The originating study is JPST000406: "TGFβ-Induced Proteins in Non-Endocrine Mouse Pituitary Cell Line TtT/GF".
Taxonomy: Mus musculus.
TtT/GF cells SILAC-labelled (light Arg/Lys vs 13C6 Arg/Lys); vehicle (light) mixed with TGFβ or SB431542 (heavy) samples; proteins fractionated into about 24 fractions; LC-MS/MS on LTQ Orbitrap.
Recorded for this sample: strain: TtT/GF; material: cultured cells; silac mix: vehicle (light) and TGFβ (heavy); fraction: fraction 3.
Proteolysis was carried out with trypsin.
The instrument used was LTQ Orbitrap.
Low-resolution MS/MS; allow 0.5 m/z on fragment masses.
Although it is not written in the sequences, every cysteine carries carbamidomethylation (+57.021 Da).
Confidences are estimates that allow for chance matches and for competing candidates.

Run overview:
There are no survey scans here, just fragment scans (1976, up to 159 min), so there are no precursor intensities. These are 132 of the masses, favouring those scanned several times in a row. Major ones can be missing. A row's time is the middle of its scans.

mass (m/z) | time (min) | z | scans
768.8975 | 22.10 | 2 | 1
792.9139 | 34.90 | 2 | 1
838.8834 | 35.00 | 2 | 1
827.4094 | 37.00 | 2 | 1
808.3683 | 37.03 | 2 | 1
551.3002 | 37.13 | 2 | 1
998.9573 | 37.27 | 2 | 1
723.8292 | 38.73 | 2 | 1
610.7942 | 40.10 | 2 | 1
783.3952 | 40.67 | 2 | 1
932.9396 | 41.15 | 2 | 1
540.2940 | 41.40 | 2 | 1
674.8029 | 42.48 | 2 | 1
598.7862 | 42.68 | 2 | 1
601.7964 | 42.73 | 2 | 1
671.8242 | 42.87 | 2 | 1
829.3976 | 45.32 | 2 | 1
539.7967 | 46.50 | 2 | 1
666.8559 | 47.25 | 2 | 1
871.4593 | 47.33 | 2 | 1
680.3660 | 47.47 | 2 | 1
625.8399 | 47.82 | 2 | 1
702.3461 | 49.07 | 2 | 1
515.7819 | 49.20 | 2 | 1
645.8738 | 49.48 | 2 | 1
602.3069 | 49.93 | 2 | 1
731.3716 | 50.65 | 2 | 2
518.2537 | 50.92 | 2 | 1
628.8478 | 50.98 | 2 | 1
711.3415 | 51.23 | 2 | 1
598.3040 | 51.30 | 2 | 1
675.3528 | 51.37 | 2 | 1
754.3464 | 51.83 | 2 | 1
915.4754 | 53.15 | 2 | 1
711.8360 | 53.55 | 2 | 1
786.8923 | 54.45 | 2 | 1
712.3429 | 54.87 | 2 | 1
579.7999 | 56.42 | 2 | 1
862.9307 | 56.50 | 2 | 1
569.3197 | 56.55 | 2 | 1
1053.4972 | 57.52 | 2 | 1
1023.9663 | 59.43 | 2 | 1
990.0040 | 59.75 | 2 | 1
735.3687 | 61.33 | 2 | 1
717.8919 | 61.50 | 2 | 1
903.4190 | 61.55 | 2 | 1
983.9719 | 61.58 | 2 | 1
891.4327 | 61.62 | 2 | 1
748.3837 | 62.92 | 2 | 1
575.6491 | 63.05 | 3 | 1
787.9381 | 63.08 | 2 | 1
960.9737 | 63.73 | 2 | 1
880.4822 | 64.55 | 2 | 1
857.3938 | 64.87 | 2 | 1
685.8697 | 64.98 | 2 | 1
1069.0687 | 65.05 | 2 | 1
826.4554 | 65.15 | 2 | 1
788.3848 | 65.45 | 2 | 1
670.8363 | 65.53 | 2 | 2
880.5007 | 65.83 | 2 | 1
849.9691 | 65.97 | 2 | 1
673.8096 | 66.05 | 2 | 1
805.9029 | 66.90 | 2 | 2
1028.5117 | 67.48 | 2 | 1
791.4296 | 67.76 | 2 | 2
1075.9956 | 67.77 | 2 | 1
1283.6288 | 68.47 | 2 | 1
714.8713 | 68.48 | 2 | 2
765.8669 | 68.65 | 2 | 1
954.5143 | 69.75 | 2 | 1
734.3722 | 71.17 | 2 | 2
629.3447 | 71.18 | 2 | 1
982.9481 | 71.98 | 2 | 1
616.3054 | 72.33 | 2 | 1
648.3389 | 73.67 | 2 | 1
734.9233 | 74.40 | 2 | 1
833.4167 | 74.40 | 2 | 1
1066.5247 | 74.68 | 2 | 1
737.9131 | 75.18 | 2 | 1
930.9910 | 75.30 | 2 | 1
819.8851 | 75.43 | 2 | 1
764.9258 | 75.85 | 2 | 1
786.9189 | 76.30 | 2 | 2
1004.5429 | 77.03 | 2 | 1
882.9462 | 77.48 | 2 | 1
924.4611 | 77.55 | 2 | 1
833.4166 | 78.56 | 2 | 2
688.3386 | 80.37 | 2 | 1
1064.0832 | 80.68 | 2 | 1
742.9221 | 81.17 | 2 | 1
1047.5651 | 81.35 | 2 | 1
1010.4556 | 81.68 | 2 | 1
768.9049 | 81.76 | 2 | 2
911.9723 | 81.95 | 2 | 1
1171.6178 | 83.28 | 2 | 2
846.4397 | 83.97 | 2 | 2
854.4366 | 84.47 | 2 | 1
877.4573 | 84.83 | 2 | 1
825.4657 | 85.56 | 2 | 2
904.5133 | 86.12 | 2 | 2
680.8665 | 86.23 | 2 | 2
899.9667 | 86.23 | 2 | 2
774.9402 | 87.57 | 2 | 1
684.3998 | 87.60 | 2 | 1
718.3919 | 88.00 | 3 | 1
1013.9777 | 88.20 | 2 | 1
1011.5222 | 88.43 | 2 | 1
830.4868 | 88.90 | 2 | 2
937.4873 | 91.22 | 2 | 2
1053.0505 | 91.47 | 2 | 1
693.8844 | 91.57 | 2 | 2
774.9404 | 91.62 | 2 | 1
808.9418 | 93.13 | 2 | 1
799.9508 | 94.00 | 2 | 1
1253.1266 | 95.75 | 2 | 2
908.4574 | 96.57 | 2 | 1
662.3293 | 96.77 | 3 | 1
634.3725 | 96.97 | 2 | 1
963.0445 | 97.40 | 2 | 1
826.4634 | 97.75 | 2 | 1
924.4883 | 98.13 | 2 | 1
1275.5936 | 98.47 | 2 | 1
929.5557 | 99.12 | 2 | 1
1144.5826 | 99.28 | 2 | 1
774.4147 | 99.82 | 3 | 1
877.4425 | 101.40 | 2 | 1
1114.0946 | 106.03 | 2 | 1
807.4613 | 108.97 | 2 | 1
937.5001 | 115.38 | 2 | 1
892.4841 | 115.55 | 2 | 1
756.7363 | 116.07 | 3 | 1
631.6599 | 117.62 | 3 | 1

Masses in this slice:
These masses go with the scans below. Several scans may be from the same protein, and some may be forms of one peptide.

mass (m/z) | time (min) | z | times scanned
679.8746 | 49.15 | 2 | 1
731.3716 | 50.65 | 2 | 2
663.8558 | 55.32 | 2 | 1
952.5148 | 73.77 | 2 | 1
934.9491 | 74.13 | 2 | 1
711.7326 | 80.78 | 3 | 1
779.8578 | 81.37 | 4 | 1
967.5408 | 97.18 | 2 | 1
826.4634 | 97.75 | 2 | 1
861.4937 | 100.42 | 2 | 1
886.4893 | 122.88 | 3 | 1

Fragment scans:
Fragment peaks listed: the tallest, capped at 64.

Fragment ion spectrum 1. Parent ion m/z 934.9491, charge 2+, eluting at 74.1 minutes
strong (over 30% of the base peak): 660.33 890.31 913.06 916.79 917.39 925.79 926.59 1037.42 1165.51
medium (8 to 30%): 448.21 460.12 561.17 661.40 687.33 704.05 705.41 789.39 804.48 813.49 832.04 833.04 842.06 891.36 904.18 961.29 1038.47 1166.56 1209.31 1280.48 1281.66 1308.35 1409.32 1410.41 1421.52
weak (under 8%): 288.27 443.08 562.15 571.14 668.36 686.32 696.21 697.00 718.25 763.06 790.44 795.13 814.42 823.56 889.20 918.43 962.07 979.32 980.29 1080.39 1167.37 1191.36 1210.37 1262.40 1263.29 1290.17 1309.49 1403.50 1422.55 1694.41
Call: WGTDEDKFTEVLCLR
Posterior probability: 99%
Interpreted peaks:
443.08 → b4-NH3
448.21 → y3
460.12 → b4
561.17 → y4
562.15 → y4 isotope
571.14 → b5-H2O
660.33 → y5
661.40 → y5 isotope
696.21 → y11-H2O++
704.05 → b6
705.41 → y11++
789.39 → y6
790.44 → y6 isotope
813.49 → y13++
842.06 → y14++
890.31 → y7
891.36 → y7 isotope
925.79 → parent-H2O++
961.29 → b8-H2O
979.32 → b8
1037.42 → y8
1038.47 → y8 isotope
1080.39 → b9
1165.51 → y9
1166.56 → y9 isotope
1191.36 → b10-H2O
1209.31 → b10
1210.37 → b10 isotope
1262.40 → y10-H2O
1263.29 → y10-H2O isotope
1280.48 → y10
1281.66 → y10 isotope
1308.35 → b11
1309.49 → b11 isotope
1403.50 → b12-H2O
1421.52 → b12
1422.55 → b12 isotope

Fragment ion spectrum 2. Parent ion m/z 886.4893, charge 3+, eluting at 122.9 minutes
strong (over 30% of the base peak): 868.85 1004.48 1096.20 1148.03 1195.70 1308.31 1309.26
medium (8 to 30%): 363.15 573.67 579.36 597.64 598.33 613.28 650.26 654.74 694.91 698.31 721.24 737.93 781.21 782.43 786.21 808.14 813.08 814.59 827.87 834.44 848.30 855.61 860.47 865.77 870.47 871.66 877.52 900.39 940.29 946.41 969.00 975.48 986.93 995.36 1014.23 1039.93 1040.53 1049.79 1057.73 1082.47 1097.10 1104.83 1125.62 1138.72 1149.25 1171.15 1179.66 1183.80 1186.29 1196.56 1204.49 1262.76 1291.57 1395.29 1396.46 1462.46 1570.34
Call: NANPSELEQIVLSPAFILAAESLPK[+6.0201]
Posterior probability: 99%
Interpreted peaks:
363.15 → y3
579.36 → y5
650.26 → y6
654.74 → b12++
698.31 → b13++
721.24 → y7
737.93 → b14-H2O++
781.21 → y15++
834.44 → y8
855.61 → b16++
969.00 → b18++
995.36 → b19-H2O++
1004.48 → b19++
1039.93 → b20++
1096.20 → b10
1097.10 → b10 isotope
1104.83 → b21++
1148.03 → b22++
1179.66 → y22++
1195.70 → b23-H2O++
1204.49 → b23++
1308.31 → b12
1309.26 → b12 isotope

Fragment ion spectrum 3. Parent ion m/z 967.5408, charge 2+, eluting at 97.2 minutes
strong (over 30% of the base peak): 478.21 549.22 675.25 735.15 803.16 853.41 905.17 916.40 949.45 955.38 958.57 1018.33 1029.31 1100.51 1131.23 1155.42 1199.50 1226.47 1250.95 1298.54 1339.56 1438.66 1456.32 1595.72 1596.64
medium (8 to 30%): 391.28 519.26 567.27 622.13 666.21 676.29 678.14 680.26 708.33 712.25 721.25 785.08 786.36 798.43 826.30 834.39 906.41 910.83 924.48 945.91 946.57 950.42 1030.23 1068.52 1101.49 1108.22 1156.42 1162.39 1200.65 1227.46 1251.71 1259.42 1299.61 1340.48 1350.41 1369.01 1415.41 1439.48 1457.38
Call: LPQPEAVVALLQGVQTDR
Posterior probability: 99%
Interpreted peaks:
519.26 → y4
675.25 → y6
676.29 → y6 isotope
735.15 → b7
798.43 → y15++
803.16 → y7
834.39 → b8
905.17 → b9
910.83 → y17++
916.40 → y8
958.57 → parent-H2O++
1018.33 → b10
1029.31 → y9
1030.23 → y9 isotope
1100.51 → y10
1101.49 → y10 isotope
1131.23 → b11
1199.50 → y11
1200.65 → y11 isotope
1259.42 → b12
1298.54 → y12
1299.61 → y12 isotope
1415.41 → b14
1595.72 → y15
1596.64 → y15 isotope

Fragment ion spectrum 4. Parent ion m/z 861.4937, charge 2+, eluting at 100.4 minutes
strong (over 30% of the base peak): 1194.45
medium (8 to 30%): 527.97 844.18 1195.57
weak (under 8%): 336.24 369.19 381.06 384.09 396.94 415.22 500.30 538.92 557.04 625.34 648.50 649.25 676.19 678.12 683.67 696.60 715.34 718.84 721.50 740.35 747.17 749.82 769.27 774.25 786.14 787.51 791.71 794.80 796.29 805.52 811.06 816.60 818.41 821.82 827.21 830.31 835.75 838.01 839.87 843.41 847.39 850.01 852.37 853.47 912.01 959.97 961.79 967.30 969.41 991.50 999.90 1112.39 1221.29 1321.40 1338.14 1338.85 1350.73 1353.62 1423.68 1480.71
Call: IEEGVPQFLVLISSGK[+6.0201]
Posterior probability: 30%
Other contenders: none of these - 70%
Interpreted peaks:
384.09 → y4
527.97 → b5
625.34 → b6
740.35 → y14++
1112.39 → b10
1194.45 → y11
1195.57 → y11 isotope
1350.73 → y13

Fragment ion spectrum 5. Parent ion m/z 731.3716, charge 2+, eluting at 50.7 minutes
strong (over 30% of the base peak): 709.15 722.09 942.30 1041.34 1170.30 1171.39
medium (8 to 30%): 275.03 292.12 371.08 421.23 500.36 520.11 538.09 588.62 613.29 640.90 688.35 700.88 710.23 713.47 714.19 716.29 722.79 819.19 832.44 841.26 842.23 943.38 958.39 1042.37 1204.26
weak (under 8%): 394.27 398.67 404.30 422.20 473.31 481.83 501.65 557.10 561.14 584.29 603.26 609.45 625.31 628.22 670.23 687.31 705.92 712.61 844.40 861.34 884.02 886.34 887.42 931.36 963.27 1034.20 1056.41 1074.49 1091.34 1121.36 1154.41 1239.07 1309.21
Call: YQEVTNNLEFAK[+6.0201]
Posterior probability: 99%
Interpreted peaks:
275.03 → b2-NH3
292.12 → b2
371.08 → y3
421.23 → b3 or y7++
500.36 → y4
520.11 → b4
603.26 → b5-H2O
613.29 → y5
640.90 → y11-H2O++
722.09 → parent-H2O++
841.26 → y7
842.23 → y7 isotope
942.30 → y8
943.38 → y8 isotope
1041.34 → y9
1042.37 → y9 isotope
1074.49 → b9-NH3
1091.34 → b9
1170.30 → y10
1171.39 → y10 isotope

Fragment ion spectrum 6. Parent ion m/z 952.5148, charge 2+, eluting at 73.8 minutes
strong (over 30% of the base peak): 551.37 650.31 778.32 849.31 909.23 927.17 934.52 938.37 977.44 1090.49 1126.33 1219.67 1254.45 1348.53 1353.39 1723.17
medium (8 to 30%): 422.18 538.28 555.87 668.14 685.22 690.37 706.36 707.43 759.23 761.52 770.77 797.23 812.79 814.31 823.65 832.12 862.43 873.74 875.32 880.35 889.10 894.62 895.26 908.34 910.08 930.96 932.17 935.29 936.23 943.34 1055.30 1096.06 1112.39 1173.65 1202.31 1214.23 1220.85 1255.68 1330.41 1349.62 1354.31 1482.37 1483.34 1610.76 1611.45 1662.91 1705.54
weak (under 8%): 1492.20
Call: LQSQVEELQAQVEQLR[+6.0201]
Posterior probability: 99%
Interpreted peaks:
422.18 → y3
538.28 → b5-H2O
551.37 → y4
650.31 → y5
668.14 → b6-NH3
685.22 → b6
778.32 → y6
797.23 → b7-NH3
814.31 → b7
832.12 → y14++ or y7-NH3
849.31 → y7
909.23 → b8-H2O
910.08 → b8-H2O isotope
927.17 → b8
943.34 → parent-H2O++
977.44 → y8
1055.30 → b9
1090.49 → y9
1126.33 → b10
1219.67 → y10
1220.85 → y10 isotope
1254.45 → b11
1348.53 → y11
1349.62 → y11 isotope
1353.39 → b12
1354.31 → b12 isotope
1610.76 → b14
1662.91 → y14

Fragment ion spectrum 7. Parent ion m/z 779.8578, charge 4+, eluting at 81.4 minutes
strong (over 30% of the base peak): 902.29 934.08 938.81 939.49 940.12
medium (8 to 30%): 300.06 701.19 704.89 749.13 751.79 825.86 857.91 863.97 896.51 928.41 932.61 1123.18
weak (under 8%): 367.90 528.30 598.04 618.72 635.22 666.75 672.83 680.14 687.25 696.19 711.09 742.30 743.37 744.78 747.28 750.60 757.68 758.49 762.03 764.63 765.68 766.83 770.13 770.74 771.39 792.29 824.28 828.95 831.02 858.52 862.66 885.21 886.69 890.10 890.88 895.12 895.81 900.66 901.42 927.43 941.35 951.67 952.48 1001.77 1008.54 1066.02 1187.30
Call: LWLDNTENDLNQGDDHGFSPLHWACR[+6.0201]
Posterior probability: 99%
Interpreted peaks:
300.06 → b2
528.30 → b4
743.37 → b6
825.86 → y21+++
831.02 → y14++
857.91 → y22-H2O+++
895.12 → y15++
902.29 → y23+++
927.43 → y7-H2O
928.41 → y7-NH3
940.12 → y24+++
1008.54 → y17++
1066.02 → y18++
1123.18 → y19++

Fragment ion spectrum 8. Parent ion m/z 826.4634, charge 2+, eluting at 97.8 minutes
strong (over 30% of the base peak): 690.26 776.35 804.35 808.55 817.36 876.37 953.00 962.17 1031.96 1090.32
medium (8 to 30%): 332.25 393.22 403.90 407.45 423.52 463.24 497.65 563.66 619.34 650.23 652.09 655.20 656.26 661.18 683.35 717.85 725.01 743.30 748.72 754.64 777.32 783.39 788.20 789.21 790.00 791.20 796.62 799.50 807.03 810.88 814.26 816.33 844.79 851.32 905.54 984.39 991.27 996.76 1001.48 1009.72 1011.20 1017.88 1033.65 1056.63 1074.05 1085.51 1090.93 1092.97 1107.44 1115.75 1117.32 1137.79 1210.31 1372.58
Call: AYDLVVDWPVTLVR[+6.0201]
Posterior probability: 99%
Interpreted peaks:
393.22 → y3
463.24 → b4
661.18 → b6
690.26 → y6
776.35 → b7
817.36 → parent-H2O++
876.37 → y7
962.17 → b8
991.27 → y8
1090.32 → y9
1372.58 → b12

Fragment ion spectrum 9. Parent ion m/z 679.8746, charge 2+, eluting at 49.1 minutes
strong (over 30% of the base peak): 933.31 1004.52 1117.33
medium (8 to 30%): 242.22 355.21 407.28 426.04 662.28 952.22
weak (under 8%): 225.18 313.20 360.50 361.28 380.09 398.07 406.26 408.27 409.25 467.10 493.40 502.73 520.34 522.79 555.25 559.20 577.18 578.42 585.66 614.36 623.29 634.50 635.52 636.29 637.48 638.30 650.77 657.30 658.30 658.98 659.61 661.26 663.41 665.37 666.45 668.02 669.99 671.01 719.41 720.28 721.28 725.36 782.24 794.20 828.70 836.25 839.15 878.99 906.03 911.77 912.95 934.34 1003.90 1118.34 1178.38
Call: IQIAPDSGGLPER[+6.0201]
Posterior probability: 99%
Interpreted peaks:
225.18 → b2-NH3
242.22 → b2
355.21 → b3
407.28 → y3
409.25 → b4-NH3
426.04 → b4
623.29 → y12++
634.50 → y6
635.52 → y6 isotope
671.01 → parent-H2O++
721.28 → y7
725.36 → b7
782.24 → b8
933.31 → y9
952.22 → b10
1004.52 → y10
1117.33 → y11
1118.34 → y11 isotope

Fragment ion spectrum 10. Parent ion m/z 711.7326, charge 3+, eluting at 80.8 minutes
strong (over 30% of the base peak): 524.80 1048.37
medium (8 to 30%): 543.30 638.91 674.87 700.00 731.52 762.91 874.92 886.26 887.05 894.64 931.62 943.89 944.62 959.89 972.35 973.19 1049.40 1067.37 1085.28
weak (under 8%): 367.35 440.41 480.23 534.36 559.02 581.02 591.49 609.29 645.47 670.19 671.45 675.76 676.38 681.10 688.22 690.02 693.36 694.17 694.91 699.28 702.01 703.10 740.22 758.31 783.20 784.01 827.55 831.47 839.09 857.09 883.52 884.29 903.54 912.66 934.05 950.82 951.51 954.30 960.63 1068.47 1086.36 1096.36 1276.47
Call: TILSNQTVDIPENVEITLK[+6.0201]
Posterior probability: 99%
Interpreted peaks:
480.23 → y4
524.80 → y9++
543.30 → b10++
609.29 → y5
638.91 → y11++
688.22 → y12++
740.22 → b7-H2O
758.31 → b7
762.91 → b14++
874.92 → b16-H2O++
903.54 → y16++
954.30 → b9-H2O
959.89 → y17++
972.35 → b9
973.19 → b9 isotope
1048.37 → y9
1049.40 → y9 isotope
1067.37 → b10-H2O
1068.47 → b10-H2O isotope
1085.28 → b10
1086.36 → b10 isotope
1276.47 → y11

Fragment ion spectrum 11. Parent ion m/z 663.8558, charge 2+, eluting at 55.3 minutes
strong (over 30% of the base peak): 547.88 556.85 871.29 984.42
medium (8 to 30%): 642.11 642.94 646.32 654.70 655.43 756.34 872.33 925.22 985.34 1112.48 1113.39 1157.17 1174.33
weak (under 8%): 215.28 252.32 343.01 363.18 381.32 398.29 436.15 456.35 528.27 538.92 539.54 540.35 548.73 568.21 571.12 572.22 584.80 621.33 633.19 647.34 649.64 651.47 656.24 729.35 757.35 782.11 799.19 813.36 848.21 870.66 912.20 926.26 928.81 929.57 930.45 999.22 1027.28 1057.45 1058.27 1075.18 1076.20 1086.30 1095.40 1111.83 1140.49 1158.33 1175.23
Call: TLQLDNNFEVK[+6.0201]
Posterior probability: 99%
Interpreted peaks:
343.01 → b3
363.18 → y3-H2O
381.32 → y3
436.15 → y7++
456.35 → b4
528.27 → y4
547.88 → y9-H2O++
556.85 → y9++
571.12 → b5
572.22 → b5 isotope
642.11 → y5
654.70 → parent-H2O++
756.34 → y6
757.35 → y6 isotope
799.19 → b7
871.29 → y7
872.33 → y7 isotope
984.42 → y8
985.34 → y8 isotope
1057.45 → b9-H2O
1095.40 → y9-NH3
1112.48 → y9
1113.39 → y9 isotope
1174.33 → b10
1175.23 → b10 isotope

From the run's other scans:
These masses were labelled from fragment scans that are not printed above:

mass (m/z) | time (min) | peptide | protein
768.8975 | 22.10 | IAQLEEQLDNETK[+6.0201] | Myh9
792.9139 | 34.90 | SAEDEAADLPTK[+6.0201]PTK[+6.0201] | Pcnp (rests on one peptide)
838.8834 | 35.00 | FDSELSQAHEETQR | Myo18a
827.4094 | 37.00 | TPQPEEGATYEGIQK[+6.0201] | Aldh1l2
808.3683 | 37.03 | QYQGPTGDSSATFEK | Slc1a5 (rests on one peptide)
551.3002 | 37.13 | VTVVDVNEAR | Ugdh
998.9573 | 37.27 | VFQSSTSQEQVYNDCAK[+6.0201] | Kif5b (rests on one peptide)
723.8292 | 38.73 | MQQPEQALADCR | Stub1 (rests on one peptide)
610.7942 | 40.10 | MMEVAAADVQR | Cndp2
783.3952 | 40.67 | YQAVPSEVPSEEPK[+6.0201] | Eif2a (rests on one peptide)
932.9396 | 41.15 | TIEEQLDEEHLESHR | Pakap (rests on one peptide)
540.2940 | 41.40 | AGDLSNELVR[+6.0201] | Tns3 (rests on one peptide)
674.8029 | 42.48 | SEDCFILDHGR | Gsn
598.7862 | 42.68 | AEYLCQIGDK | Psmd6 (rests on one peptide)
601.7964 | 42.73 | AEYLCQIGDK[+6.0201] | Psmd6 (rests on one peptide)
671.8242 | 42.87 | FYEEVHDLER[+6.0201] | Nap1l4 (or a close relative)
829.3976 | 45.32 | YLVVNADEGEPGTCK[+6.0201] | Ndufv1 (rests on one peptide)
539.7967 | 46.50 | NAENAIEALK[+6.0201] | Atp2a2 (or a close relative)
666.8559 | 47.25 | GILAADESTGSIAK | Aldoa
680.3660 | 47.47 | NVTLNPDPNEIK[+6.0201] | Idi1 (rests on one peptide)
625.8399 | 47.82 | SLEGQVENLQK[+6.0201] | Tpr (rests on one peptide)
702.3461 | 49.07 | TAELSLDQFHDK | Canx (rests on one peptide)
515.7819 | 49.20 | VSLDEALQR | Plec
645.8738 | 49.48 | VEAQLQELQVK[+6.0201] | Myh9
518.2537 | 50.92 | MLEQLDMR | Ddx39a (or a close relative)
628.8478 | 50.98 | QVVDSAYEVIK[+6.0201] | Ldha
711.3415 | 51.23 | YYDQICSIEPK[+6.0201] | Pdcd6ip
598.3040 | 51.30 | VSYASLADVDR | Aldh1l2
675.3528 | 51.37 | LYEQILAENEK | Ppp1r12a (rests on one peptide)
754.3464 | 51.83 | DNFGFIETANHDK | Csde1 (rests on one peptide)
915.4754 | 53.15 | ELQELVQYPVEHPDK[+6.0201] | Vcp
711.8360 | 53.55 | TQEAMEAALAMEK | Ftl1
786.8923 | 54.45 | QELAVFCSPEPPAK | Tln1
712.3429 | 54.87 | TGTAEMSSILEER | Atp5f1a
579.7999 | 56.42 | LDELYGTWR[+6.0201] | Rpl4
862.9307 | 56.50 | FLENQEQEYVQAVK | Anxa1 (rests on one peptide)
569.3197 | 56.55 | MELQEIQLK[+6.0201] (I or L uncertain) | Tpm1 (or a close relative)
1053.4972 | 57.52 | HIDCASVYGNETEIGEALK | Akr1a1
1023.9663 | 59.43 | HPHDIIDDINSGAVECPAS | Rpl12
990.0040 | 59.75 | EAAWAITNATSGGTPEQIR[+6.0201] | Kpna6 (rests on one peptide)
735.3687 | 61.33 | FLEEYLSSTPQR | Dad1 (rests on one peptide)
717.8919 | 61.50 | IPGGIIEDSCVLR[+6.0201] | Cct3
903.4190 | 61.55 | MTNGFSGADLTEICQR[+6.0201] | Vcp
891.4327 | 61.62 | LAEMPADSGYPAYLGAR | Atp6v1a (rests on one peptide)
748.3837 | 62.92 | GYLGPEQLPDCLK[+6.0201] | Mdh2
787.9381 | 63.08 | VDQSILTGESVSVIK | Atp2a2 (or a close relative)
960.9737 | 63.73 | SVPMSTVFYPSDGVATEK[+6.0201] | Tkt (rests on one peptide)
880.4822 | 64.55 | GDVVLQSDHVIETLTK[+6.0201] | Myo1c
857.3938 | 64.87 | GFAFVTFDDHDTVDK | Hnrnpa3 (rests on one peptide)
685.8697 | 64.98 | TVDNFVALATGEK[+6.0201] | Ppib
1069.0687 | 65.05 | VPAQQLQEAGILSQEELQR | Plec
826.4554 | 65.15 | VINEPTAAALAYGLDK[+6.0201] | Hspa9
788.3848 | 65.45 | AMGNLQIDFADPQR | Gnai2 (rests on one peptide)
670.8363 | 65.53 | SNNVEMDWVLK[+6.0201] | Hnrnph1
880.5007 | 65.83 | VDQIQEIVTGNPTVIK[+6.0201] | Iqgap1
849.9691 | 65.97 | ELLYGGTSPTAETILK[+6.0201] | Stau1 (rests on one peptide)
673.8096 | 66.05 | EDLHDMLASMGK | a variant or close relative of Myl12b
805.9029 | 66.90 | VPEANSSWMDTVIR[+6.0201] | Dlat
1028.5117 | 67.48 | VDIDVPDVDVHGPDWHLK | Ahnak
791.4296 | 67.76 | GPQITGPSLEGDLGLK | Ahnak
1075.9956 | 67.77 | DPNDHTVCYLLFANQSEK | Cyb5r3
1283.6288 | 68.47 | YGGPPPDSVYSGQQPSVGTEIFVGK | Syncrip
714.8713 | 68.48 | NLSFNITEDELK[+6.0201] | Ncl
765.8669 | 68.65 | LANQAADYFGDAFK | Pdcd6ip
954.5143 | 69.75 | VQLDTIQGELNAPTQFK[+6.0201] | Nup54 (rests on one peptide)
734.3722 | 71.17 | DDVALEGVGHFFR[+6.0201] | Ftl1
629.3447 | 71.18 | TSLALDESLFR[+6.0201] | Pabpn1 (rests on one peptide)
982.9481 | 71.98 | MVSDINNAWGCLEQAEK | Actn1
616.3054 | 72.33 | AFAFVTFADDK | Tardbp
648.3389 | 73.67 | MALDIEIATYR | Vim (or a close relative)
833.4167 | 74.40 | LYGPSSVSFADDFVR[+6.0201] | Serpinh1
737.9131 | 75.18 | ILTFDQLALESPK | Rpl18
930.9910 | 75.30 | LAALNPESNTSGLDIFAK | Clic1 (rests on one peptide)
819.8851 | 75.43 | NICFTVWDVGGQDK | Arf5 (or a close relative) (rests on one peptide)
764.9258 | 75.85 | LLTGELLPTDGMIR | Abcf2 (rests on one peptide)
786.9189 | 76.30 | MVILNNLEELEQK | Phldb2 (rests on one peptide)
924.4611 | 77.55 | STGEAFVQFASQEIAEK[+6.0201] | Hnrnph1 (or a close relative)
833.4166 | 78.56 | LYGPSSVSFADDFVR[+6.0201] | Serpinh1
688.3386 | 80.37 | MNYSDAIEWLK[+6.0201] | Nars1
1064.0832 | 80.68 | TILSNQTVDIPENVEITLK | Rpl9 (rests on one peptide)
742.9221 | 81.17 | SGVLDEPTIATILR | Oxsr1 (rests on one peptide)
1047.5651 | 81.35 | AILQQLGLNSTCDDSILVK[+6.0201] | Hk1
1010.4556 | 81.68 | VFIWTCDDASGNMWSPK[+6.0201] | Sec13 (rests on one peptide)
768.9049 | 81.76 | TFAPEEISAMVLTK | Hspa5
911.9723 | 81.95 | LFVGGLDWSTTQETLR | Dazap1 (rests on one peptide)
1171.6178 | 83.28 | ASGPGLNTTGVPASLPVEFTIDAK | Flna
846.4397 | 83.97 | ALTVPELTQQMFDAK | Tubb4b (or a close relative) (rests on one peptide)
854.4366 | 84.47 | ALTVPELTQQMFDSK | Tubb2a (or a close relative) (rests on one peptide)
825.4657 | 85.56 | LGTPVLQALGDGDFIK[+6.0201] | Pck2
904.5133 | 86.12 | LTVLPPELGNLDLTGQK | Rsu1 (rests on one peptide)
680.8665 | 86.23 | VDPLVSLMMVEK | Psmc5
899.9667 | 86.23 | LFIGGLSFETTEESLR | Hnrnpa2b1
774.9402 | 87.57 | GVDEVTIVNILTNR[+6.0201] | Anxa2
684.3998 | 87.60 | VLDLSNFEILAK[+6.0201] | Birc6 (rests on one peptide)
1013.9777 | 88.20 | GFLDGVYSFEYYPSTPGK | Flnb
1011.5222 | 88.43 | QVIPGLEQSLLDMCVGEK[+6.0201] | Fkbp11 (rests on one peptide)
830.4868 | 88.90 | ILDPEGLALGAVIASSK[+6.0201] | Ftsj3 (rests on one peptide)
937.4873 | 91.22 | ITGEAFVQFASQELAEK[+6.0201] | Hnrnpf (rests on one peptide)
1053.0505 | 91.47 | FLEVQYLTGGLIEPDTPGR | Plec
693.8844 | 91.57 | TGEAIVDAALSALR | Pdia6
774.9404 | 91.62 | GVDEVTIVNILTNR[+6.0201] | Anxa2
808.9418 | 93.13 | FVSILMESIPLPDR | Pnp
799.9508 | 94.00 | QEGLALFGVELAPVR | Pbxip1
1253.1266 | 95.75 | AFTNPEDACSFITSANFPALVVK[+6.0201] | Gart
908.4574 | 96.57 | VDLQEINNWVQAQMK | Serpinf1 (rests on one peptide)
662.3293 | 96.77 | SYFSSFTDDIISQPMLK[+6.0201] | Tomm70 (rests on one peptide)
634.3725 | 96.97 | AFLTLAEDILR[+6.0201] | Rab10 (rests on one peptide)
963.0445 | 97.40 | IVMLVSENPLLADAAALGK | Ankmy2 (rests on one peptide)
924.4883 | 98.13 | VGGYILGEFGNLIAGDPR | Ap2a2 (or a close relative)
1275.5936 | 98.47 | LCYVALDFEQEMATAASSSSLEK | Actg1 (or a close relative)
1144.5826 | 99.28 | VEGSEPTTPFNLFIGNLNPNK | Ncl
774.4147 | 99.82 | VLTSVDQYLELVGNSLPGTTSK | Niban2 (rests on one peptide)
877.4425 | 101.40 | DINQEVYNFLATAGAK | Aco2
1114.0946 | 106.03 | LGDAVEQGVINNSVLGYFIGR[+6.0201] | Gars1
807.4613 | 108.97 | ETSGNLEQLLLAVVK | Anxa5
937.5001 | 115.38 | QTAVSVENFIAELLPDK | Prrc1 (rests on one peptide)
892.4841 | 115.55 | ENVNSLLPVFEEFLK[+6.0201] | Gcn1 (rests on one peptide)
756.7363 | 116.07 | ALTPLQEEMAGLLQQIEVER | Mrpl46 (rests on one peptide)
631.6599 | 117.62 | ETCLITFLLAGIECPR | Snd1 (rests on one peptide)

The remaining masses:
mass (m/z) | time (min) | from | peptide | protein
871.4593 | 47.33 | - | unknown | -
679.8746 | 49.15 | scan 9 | IQIAPDSGGLPER[+6.0201] | Fubp1
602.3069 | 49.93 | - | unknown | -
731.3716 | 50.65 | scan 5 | YQEVTNNLEFAK[+6.0201] | Caprin1
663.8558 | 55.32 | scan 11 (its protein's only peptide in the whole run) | TLQLDNNFEVK[+6.0201] | Prpf19 (rests on one peptide)
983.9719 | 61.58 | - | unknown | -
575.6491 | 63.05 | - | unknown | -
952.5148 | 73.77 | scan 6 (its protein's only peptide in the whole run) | LQSQVEELQAQVEQLR[+6.0201] | Cdr2l (rests on one peptide)
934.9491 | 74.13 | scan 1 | WGTDEDKFTEVLCLR | Anxa3
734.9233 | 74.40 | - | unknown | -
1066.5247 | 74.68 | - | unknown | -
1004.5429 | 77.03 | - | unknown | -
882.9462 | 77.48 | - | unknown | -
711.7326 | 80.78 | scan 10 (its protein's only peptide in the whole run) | TILSNQTVDIPENVEITLK[+6.0201] | Rpl9 (rests on one peptide)
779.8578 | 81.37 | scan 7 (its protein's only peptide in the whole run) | LWLDNTENDLNQGDDHGFSPLHWACR[+6.0201] | Ilk (rests on one peptide)
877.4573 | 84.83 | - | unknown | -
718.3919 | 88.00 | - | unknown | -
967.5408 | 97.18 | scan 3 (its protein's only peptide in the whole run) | LPQPEAVVALLQGVQTDR | Scrib (rests on one peptide)
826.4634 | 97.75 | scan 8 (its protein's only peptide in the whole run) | AYDLVVDWPVTLVR[+6.0201] | Ndufb10 (rests on one peptide)
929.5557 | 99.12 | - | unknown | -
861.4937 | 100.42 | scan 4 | IEEGVPQFLVLISSGK[+6.0201] (only a guess) | Col6a3, if the peptide is right
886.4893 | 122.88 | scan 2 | NANPSELEQIVLSPAFILAAESLPK[+6.0201] | Col6a3